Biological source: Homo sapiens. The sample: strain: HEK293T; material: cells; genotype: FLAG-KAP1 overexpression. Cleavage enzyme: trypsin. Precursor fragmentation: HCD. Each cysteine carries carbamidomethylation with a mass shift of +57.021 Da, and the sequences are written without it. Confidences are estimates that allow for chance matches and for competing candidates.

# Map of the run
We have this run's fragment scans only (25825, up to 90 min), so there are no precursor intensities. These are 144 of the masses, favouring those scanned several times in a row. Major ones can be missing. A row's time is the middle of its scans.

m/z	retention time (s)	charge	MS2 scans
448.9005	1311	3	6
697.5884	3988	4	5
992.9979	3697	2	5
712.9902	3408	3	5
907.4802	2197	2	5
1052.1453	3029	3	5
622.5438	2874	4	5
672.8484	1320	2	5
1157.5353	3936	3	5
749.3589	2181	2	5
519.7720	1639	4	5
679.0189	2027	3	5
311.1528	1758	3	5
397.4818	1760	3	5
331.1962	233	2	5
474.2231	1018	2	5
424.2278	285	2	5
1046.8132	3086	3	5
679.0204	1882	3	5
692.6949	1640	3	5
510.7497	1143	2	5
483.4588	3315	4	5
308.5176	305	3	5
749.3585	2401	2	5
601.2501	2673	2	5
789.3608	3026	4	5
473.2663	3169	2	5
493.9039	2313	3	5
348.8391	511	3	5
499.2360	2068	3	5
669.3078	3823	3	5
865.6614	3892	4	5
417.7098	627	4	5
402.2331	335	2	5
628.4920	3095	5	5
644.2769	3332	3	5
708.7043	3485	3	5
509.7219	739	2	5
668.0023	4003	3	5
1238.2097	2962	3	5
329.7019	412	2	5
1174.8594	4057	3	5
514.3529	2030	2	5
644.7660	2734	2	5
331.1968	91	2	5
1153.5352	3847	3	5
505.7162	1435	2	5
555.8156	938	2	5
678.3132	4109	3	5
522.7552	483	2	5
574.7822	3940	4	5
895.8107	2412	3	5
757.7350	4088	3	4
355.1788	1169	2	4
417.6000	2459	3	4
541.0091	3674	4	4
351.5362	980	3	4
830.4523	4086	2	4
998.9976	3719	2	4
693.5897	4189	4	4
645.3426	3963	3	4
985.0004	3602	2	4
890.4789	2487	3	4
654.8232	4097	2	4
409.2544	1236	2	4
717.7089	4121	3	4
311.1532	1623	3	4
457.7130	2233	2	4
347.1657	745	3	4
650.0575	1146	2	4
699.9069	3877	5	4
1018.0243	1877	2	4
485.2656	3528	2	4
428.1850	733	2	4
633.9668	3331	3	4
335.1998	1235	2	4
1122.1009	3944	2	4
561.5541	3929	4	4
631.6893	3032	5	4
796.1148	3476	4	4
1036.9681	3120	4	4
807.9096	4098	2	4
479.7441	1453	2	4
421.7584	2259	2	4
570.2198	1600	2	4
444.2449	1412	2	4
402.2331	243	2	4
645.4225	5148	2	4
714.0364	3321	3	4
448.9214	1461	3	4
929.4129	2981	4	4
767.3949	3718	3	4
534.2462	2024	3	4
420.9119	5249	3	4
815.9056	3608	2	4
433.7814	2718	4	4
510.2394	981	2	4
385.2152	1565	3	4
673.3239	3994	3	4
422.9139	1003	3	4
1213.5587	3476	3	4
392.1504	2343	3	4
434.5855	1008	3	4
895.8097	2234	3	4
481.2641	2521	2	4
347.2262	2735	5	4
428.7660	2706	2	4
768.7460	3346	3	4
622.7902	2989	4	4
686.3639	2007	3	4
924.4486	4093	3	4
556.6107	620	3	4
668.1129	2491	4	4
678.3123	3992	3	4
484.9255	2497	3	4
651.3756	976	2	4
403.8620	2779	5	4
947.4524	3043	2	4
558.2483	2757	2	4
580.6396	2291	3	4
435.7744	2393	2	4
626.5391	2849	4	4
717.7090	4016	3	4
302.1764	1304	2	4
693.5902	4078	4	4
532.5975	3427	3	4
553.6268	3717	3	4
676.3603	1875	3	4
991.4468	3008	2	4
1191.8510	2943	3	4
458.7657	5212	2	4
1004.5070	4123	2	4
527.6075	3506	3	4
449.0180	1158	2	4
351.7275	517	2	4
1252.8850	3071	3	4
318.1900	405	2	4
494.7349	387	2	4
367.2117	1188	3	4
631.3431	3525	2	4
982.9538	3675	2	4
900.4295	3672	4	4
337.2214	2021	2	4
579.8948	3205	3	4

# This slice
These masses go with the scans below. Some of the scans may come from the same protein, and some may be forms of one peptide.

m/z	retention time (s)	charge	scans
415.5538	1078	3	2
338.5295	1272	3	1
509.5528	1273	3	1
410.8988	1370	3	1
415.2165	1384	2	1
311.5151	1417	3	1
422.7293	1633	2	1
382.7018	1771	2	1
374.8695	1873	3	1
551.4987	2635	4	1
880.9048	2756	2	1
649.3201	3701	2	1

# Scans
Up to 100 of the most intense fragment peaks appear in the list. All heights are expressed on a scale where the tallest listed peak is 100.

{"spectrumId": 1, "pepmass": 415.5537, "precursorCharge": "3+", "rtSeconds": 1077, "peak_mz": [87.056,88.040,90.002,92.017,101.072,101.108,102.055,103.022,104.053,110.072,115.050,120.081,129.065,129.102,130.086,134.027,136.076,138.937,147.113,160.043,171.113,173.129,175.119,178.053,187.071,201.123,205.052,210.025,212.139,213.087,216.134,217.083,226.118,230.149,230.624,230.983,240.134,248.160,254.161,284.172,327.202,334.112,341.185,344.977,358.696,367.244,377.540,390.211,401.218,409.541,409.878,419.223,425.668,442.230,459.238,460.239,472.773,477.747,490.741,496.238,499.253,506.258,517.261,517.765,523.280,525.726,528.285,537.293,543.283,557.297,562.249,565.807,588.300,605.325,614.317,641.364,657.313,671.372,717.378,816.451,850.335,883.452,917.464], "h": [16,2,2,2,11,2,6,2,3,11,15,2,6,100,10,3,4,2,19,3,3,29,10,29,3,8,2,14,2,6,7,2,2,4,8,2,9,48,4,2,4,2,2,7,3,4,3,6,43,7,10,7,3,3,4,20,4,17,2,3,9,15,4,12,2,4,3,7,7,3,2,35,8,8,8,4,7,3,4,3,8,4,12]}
Peptide candidates:
#1 [+43.0058]-AGEKVEKPDTK (prob. 85%)
#2 something else (prob. 15%)
Source protein: Large ribosomal subunit protein eL6 (RPL6, Q02878)
Marked peaks: 147.113 (y1) | 248.160 (y2) | 460.239 (y4) | 230.624 (y4^2+) | 717.378 (y6) | 816.451 (y7) | 472.773 (y8^2+) | 537.293 (y9^2+) | 565.807 (y10^2+) | 377.540 (y10^3+) | 115.050 (b1) | 528.285 (b5) | 657.313 (b6) | 499.253 (b9^2+) | 129.102 (y1-H2O) | 130.086 (y1-NH3) | 230.149 (y2-H2O) | 442.230 (y4-H2O) | 557.297 (y10-NH3^2+) | 490.741 (b9-NH3^2+) | 87.056 (a1) | 409.878 (precursor-NH3^3+) | 341.185 (KPD internal) | 88.040 (Imm-D) | 101.108 (Imm-K) | 102.055 (Imm-E)

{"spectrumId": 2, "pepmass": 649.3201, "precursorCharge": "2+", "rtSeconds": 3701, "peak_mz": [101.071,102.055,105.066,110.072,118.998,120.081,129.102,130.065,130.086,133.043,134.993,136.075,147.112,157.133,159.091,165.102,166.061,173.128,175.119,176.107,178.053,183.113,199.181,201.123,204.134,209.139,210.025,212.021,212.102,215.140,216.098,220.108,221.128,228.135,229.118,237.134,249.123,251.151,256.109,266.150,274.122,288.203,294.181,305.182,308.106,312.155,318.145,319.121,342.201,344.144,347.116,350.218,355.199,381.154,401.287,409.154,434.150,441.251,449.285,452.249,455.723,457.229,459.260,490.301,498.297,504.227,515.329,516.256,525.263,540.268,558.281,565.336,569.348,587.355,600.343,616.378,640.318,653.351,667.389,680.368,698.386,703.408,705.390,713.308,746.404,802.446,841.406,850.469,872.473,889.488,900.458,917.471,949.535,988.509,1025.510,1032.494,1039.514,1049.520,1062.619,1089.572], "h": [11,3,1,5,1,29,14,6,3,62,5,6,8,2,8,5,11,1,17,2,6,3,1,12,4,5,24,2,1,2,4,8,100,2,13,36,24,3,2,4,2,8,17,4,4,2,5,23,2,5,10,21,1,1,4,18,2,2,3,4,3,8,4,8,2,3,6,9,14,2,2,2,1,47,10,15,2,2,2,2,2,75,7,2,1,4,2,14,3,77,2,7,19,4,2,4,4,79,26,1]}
Peptide candidates:
#1 TFCWSTNLIR (prob. 99%)
Source protein: Zinc finger protein 805 (ZNF805, Q5CZA5)
Marked peaks: 175.119 (y1) | 288.203 (y2) | 401.287 (y3) | 515.329 (y4) | 616.378 (y5) | 703.408 (y6) | 889.488 (y7) | 1049.520 (y8) | 525.263 (y8^2+) | 249.123 (b2) | 409.154 (b3) | 1032.494 (y8-NH3) | 516.256 (y8-H2O^2+) | 221.128 (a2) | 381.154 (a3) | 640.318 (precursor-H2O^2+) | 216.098 (TN internal) | 228.135 (NL internal) | 308.106 (FC internal) | 319.121 (CW-CO internal) | 347.116 (CW internal) | 434.150 (CWS internal) | 120.081 (Imm-F) | 133.043 (Imm-C(cam)) | 159.091 (Imm-W)

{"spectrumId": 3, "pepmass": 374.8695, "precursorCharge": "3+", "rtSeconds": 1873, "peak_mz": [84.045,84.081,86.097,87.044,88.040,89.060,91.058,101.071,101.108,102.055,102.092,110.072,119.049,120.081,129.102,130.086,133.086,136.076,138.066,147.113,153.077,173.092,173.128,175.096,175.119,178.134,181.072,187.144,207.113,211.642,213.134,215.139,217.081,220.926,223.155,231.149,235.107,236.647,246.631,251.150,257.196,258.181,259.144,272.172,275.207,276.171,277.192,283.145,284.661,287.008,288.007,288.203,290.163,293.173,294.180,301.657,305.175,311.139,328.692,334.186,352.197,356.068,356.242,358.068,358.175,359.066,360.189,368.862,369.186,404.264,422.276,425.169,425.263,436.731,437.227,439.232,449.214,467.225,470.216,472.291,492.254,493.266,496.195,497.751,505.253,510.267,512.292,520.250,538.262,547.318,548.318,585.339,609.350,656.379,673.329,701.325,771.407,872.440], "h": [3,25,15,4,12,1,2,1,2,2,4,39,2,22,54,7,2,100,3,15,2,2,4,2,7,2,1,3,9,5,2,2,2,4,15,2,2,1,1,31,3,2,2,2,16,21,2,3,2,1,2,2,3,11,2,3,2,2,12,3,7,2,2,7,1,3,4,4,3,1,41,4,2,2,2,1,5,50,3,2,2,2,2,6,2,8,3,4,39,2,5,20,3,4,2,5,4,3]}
Peptide candidates:
#1 HLTDAYFKK (prob. 99%)
Source protein: Large ribosomal subunit protein eL6 (RPL6, Q02878)
Marked peaks: 147.113 (y1) | 275.207 (y2) | 422.276 (y3) | 211.642 (y3^2+) | 585.339 (y4) | 293.173 (y4^2+) | 656.379 (y5) | 328.692 (y5^2+) | 771.407 (y6) | 436.731 (y7^2+) | 493.266 (y8^2+) | 251.150 (b2) | 352.197 (b3) | 467.225 (b4) | 538.262 (b5) | 701.325 (b6) | 129.102 (y1-H2O) | 130.086 (y1-NH3) | 257.196 (y2-H2O) | 258.181 (y2-NH3) | 404.264 (y3-H2O) | 284.661 (y4-NH3^2+) | 334.186 (b3-H2O) | 449.214 (b4-H2O) | 520.250 (b5-H2O) | 223.155 (a2) | 439.232 (a4) | 510.267 (a5) | 673.329 (a6) | 368.862 (precursor-H2O^3+) | 187.144 (LT-CO internal) | 207.113 (AY-CO internal) | 215.139 (LT internal) | 217.081 (TD internal) | 235.107 (AY internal) | 276.171 (FK internal) | 283.145 (YF-CO internal) | 311.139 (YF internal) | 84.081 (Imm-K-NH3) | 86.097 (Imm-L/I) | 88.040 (Imm-D) | 101.108 (Imm-K) | 110.072 (Imm-H) | 120.081 (Imm-F) | 136.076 (Imm-Y)

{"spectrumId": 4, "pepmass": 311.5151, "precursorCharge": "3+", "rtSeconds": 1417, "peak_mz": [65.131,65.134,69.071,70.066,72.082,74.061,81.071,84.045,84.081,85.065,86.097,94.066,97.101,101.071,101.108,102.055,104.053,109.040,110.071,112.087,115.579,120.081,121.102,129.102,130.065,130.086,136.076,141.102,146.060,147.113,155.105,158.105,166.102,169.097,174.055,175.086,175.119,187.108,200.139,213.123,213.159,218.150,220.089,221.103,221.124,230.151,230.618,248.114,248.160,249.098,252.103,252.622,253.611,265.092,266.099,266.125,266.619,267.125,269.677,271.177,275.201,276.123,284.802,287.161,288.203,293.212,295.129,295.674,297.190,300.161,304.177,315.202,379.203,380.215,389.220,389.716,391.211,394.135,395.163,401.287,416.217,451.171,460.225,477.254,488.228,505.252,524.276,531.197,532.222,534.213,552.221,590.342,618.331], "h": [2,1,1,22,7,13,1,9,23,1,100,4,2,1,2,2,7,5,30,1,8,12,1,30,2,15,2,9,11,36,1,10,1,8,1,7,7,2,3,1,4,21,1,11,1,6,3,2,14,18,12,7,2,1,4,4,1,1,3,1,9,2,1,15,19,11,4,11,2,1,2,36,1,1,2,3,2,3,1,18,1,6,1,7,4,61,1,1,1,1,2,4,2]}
Peptide candidates:
#1 FRSNLPAK (prob. 99%)
Source protein: Large ribosomal subunit protein eL33 (RPL35A, P18077)
Marked peaks: 147.113 (y1) | 74.061 (y1^2+) | 218.150 (y2) | 315.202 (y3) | 158.105 (y3^2+) | 304.177 (b2) | 391.211 (b3) | 505.252 (b4) | 618.331 (b5) | 129.102 (y1-H2O) | 130.086 (y1-NH3) | 200.139 (y2-H2O) | 297.190 (y3-H2O) | 488.228 (b4-NH3) | 477.254 (a4) | 590.342 (a5) | 141.102 (PA-CO internal) | 169.097 (PA internal) | 70.066 (Imm-P) | 84.081 (Imm-K-NH3) | 86.097 (Imm-L/I) | 101.108 (Imm-K) | 112.087 (Imm-R-NH3) | 120.081 (Imm-F)

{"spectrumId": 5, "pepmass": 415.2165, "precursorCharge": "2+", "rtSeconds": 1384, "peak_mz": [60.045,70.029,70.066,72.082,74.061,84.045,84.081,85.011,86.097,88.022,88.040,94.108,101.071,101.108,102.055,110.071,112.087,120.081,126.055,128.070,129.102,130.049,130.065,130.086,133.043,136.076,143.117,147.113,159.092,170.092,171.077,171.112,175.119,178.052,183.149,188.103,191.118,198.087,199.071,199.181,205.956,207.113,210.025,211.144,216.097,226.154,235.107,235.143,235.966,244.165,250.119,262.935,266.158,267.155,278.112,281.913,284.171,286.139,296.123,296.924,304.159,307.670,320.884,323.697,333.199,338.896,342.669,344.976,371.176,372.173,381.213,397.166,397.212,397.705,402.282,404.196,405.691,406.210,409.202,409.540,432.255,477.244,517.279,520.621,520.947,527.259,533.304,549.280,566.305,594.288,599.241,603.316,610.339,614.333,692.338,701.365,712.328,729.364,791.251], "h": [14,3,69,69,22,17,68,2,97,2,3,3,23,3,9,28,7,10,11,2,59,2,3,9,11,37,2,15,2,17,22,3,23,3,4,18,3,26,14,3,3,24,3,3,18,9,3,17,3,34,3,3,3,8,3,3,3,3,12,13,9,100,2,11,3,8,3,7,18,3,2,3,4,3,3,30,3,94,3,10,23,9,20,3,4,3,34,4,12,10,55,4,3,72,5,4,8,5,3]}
Peptide candidates:
#1 QSPLCPK (prob. 99%)
Source protein: Zinc finger protein 2 (ZNF2, Q9BSG1)
Marked peaks: 147.113 (y1) | 244.165 (y2) | 404.196 (y3) | 517.279 (y4) | 614.333 (y5) | 307.670 (y5^2+) | 701.365 (y6) | 216.097 (b2) | 129.102 (y1-H2O) | 130.086 (y1-NH3) | 226.154 (y2-H2O) | 342.669 (y6-NH3^2+) | 198.087 (b2-H2O) | 199.071 (b2-NH3) | 296.123 (b3-NH3) | 101.071 (a1) | 188.103 (a2) | 406.210 (precursor-H2O^2+) | 183.149 (PL-CO internal) | 211.144 (PL internal) | 371.176 (PLC internal) | 60.045 (Imm-S) | 70.066 (Imm-P) | 84.045 (Imm-Q-NH3) | 84.081 (Imm-K-NH3) | 86.097 (Imm-L/I) | 101.108 (Imm-K) | 133.043 (Imm-C(cam))

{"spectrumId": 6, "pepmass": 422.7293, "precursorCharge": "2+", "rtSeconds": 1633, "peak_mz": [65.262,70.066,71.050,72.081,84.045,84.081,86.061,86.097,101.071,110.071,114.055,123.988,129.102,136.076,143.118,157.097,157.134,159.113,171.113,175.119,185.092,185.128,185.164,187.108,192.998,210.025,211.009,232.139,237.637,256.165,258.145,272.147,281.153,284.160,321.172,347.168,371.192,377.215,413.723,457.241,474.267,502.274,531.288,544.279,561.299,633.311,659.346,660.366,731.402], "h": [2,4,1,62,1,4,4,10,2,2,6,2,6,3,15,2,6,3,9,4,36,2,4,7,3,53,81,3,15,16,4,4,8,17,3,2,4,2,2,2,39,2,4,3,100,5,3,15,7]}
Peptide candidates:
#1 [+42.0106]-AAVSPTTR (prob. 99%)
Source protein: Zinc finger protein 2 (ZNF2, Q9BSG1)
Marked peaks: 175.119 (y1) | 377.215 (y3) | 474.267 (y4) | 237.637 (y4^2+) | 561.299 (y5) | 281.153 (y5^2+) | 660.366 (y6) | 731.402 (y7) | 114.055 (b1) | 185.092 (b2) | 284.160 (b3) | 371.192 (b4) | 457.241 (y4-NH3) | 272.147 (y5-H2O^2+) | 86.061 (a1) | 157.097 (a2) | 256.165 (a3) | 413.723 (precursor-H2O^2+) | 143.118 (AV-CO internal) | 159.113 (VS-CO internal) | 171.113 (AV internal) | 187.108 (VS internal) | 258.145 (AVS internal) | 70.066 (Imm-P) | 72.081 (Imm-V)

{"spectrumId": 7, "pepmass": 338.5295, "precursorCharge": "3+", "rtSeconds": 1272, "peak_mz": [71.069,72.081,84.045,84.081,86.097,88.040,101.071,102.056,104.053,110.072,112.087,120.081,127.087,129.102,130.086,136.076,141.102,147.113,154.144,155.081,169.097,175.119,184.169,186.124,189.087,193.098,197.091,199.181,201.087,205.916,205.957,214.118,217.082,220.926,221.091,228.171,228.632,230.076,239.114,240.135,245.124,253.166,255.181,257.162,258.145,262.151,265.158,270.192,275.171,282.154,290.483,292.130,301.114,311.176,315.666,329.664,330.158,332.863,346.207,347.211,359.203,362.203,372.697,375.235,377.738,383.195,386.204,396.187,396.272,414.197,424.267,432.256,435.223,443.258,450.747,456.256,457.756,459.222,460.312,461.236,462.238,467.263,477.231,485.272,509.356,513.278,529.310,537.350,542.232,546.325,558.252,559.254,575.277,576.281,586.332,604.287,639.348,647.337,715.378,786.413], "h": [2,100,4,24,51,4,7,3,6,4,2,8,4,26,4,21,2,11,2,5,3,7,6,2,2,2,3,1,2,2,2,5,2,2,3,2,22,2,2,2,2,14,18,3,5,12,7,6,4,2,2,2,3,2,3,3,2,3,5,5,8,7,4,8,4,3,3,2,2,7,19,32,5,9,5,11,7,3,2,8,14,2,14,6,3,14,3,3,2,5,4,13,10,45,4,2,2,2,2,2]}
Peptide candidates:
#1 LRPGLDSQK (prob. 99%)
Source protein: Zinc finger protein 805 (ZNF805, Q5CZA5)
Marked peaks: 147.113 (y1) | 275.171 (y2) | 362.203 (y3) | 477.231 (y4) | 647.337 (y6) | 372.697 (y7^2+) | 450.747 (y8^2+) | 270.192 (b2) | 424.267 (b4) | 537.350 (b5) | 129.102 (y1-H2O) | 130.086 (y1-NH3) | 257.162 (y2-H2O) | 258.145 (y2-NH3) | 459.222 (y4-H2O) | 253.166 (b2-NH3) | 127.087 (b2-NH3^2+) | 175.119 (b3-H2O^2+) | 396.272 (a4) | 509.356 (a5) | 383.195 (PGLD internal) | 84.045 (Imm-Q-NH3) | 84.081 (Imm-K-NH3) | 86.097 (Imm-L/I) | 88.040 (Imm-D) | 101.071 (Imm-Q) | 112.087 (Imm-R-NH3)

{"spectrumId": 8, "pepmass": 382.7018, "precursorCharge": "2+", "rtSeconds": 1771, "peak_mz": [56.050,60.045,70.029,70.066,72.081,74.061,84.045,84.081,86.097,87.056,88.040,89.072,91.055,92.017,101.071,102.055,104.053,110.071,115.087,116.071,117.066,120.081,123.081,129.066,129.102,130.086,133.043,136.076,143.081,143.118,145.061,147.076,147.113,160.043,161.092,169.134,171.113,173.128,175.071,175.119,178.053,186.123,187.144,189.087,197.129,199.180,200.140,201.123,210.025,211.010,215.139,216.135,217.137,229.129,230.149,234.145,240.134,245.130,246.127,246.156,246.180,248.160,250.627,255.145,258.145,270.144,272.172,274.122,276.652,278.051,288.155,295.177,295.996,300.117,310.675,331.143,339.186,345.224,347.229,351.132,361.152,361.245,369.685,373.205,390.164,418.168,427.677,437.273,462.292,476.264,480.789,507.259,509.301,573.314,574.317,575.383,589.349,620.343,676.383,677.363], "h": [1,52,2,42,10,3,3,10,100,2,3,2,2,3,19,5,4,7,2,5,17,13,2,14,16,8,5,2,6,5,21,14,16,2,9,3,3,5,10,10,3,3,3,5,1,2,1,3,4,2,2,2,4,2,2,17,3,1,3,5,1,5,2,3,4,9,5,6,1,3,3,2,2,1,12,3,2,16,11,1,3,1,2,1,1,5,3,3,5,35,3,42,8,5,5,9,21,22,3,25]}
Peptide candidates:
#1 SGLCLSK (prob. 99%)
Source protein: ORC ubiquitin ligase 1 (OBI1, Q5W0B1)
Marked peaks: 147.113 (y1) | 234.145 (y2) | 347.229 (y3) | 507.259 (y4) | 620.343 (y5) | 310.675 (y5^2+) | 677.363 (y6) | 339.186 (y6^2+) | 145.061 (b2) | 258.145 (b3) | 129.102 (y1-H2O) | 130.086 (y1-NH3) | 216.135 (y2-H2O) | 245.130 (y4-H2O^2+) | 240.134 (b3-H2O) | 60.045 (a1) | 117.066 (a2) | 230.149 (a3) | 143.118 (GL-CO internal) | 171.113 (GL internal) | 173.128 (LS-CO internal) | 201.123 (LS internal) | 246.127 (LC-CO internal) | 274.122 (LC internal) | 331.143 (GLC internal) | 361.152 (CLS internal) | 84.081 (Imm-K-NH3) | 86.097 (Imm-L/I) | 133.043 (Imm-C(cam))

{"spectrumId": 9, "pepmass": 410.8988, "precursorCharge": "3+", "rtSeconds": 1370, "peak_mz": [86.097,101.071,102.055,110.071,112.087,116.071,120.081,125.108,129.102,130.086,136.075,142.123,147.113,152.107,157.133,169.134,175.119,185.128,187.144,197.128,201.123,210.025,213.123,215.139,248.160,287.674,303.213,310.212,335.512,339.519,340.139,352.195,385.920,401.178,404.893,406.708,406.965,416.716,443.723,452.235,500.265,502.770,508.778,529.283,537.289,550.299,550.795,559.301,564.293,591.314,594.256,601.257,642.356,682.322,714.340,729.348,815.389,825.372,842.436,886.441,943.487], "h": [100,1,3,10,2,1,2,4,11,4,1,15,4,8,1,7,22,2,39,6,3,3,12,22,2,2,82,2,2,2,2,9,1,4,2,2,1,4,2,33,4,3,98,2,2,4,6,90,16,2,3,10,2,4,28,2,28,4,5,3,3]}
Peptide candidates:
#1 LTIAEERDKR (prob. 99%)
Source protein: Small ribosomal subunit protein eS4, X isoform (RPS4X, P62701) (or a close relative)
Marked peaks: 175.119 (y1) | 303.213 (y2) | 287.674 (y4^2+) | 352.195 (y5^2+) | 416.716 (y6^2+) | 452.235 (y7^2+) | 508.778 (y8^2+) | 339.519 (y8^3+) | 559.301 (y9^2+) | 215.139 (b2) | 886.441 (y7-NH3) | 443.723 (y7-NH3^2+) | 500.265 (y8-NH3^2+) | 550.299 (y9-H2O^2+) | 197.128 (b2-H2O) | 310.212 (b3-H2O) | 187.144 (a2) | 404.893 (precursor-H2O^3+) | 157.133 (IA-CO internal) | 185.128 (IA internal) | 401.178 (ERD internal) | 86.097 (Imm-L/I) | 102.055 (Imm-E) | 112.087 (Imm-R-NH3)

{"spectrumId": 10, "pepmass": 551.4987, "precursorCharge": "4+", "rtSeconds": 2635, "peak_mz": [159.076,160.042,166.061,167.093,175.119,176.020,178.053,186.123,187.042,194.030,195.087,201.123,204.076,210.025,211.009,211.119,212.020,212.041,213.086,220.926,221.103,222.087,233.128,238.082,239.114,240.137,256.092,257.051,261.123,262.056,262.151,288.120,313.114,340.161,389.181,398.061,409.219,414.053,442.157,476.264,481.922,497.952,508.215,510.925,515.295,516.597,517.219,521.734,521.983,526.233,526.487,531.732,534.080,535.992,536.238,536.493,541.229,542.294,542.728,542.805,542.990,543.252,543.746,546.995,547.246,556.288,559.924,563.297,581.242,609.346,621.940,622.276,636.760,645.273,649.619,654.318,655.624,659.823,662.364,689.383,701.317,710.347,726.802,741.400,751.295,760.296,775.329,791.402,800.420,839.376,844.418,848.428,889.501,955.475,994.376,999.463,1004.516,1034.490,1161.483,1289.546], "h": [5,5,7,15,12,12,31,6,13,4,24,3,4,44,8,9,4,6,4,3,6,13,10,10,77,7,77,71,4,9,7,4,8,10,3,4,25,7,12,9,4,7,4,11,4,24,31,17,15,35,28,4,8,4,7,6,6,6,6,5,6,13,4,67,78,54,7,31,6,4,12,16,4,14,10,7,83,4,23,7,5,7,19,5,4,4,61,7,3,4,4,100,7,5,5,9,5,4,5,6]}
Peptide candidates: unassigned

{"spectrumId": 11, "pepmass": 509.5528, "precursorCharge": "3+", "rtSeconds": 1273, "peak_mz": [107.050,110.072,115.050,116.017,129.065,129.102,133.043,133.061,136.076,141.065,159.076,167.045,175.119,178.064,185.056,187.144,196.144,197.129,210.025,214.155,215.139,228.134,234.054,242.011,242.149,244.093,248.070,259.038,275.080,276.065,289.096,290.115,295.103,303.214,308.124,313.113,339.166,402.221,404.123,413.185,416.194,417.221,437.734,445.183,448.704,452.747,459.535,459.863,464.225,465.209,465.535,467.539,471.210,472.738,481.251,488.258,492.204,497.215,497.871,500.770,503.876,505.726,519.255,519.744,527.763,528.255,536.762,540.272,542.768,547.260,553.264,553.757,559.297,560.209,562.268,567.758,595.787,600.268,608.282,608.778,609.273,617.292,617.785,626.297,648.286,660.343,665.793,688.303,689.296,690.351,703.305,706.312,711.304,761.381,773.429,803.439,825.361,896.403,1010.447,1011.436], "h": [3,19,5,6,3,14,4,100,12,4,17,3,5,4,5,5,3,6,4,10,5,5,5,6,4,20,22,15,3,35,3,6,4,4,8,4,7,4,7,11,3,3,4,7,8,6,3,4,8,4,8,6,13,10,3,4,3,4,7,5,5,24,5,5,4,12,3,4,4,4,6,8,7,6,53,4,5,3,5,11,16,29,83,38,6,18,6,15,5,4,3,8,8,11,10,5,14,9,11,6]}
Peptide candidates: no peptide assigned

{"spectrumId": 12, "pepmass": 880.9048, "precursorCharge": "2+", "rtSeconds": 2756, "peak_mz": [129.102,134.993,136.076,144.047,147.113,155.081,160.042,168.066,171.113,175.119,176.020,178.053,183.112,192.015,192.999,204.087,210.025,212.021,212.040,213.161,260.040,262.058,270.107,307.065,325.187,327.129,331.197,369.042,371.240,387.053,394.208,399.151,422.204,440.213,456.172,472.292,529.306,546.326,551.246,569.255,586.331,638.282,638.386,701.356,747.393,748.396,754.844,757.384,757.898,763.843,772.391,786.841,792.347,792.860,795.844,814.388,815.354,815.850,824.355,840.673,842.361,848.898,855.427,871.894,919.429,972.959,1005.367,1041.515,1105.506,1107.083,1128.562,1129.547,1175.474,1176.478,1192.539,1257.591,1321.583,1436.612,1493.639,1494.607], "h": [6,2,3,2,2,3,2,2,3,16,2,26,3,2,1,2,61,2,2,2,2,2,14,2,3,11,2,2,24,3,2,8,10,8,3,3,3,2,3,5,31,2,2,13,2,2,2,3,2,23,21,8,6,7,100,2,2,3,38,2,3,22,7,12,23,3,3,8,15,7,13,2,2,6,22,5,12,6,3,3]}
Peptide candidates:
#1 LGPGDESWM[+15.9949]ADGGTPVR (prob. 90%)
Source protein: Zinc finger protein 674 (ZNF674, Q2M3X9)
Marked peaks: 175.119 (y1) | 371.240 (y3) | 472.292 (y4) | 529.306 (y5) | 586.331 (y6) | 701.356 (y7) | 772.391 (y8) | 919.429 (y9) | 1105.506 (y10) | 1192.539 (y11) | 1321.583 (y12) | 1436.612 (y13) | 1493.639 (y14) | 795.844 (y15^2+) | 824.355 (y16^2+) | 171.113 (b2) | 325.187 (b4) | 440.213 (b5) | 569.255 (b6) | 842.361 (b8) | 1175.474 (b11) | 855.427 (y9-CH4SO) | 1041.515 (y10-CH4SO) | 1257.591 (y12-CH4SO) | 763.843 (y15-CH4SO^2+) | 786.841 (y15-H2O^2+) | 815.354 (y16-H2O^2+) | 815.850 (y16-NH3^2+) | 422.204 (b5-H2O) | 551.246 (b6-H2O) | 638.282 (b7-H2O) | 848.898 (precursor-CH4SO^2+) | 871.894 (precursor-H2O^2+) | 155.081 (GP internal) | 270.107 (PGD internal) | 327.129 (GPGD internal) | 399.151 (PGDE internal)

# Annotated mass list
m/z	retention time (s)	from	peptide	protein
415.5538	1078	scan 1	[+43.0058]-AGEKVEKPDTK	RPL6
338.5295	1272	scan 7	LRPGLDSQK	ZNF805
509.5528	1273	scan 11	unlabelled	-
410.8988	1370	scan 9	LTIAEERDKR	RPS4X (or a close relative)
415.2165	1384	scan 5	QSPLCPK	ZNF2
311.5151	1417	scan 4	FRSNLPAK	RPL35A
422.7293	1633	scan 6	[+42.0106]-AAVSPTTR	ZNF2
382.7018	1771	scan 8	SGLCLSK	OBI1
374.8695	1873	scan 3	HLTDAYFKK	RPL6
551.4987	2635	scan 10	unlabelled	-
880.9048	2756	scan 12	LGPGDESWM[+15.9949]ADGGTPVR	ZNF674
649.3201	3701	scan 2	TFCWSTNLIR	ZNF805

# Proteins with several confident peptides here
- Scans 1 and 3: 2 peptides of Large ribosomal subunit protein eL6 (RPL6, Q02878). These scans cover residues 2-12 and 211-219 of its 288 residues.
- Scans 2 and 7: 2 peptides of Zinc finger protein 805 (ZNF805, Q5CZA5). These scans cover residues 139-147 and 519-528 of its 627 residues.
- Scans 5 and 6: 2 peptides of Zinc finger protein 2 (ZNF2, Q9BSG1). These scans cover residues 2-9 and 118-124 of its 425 residues.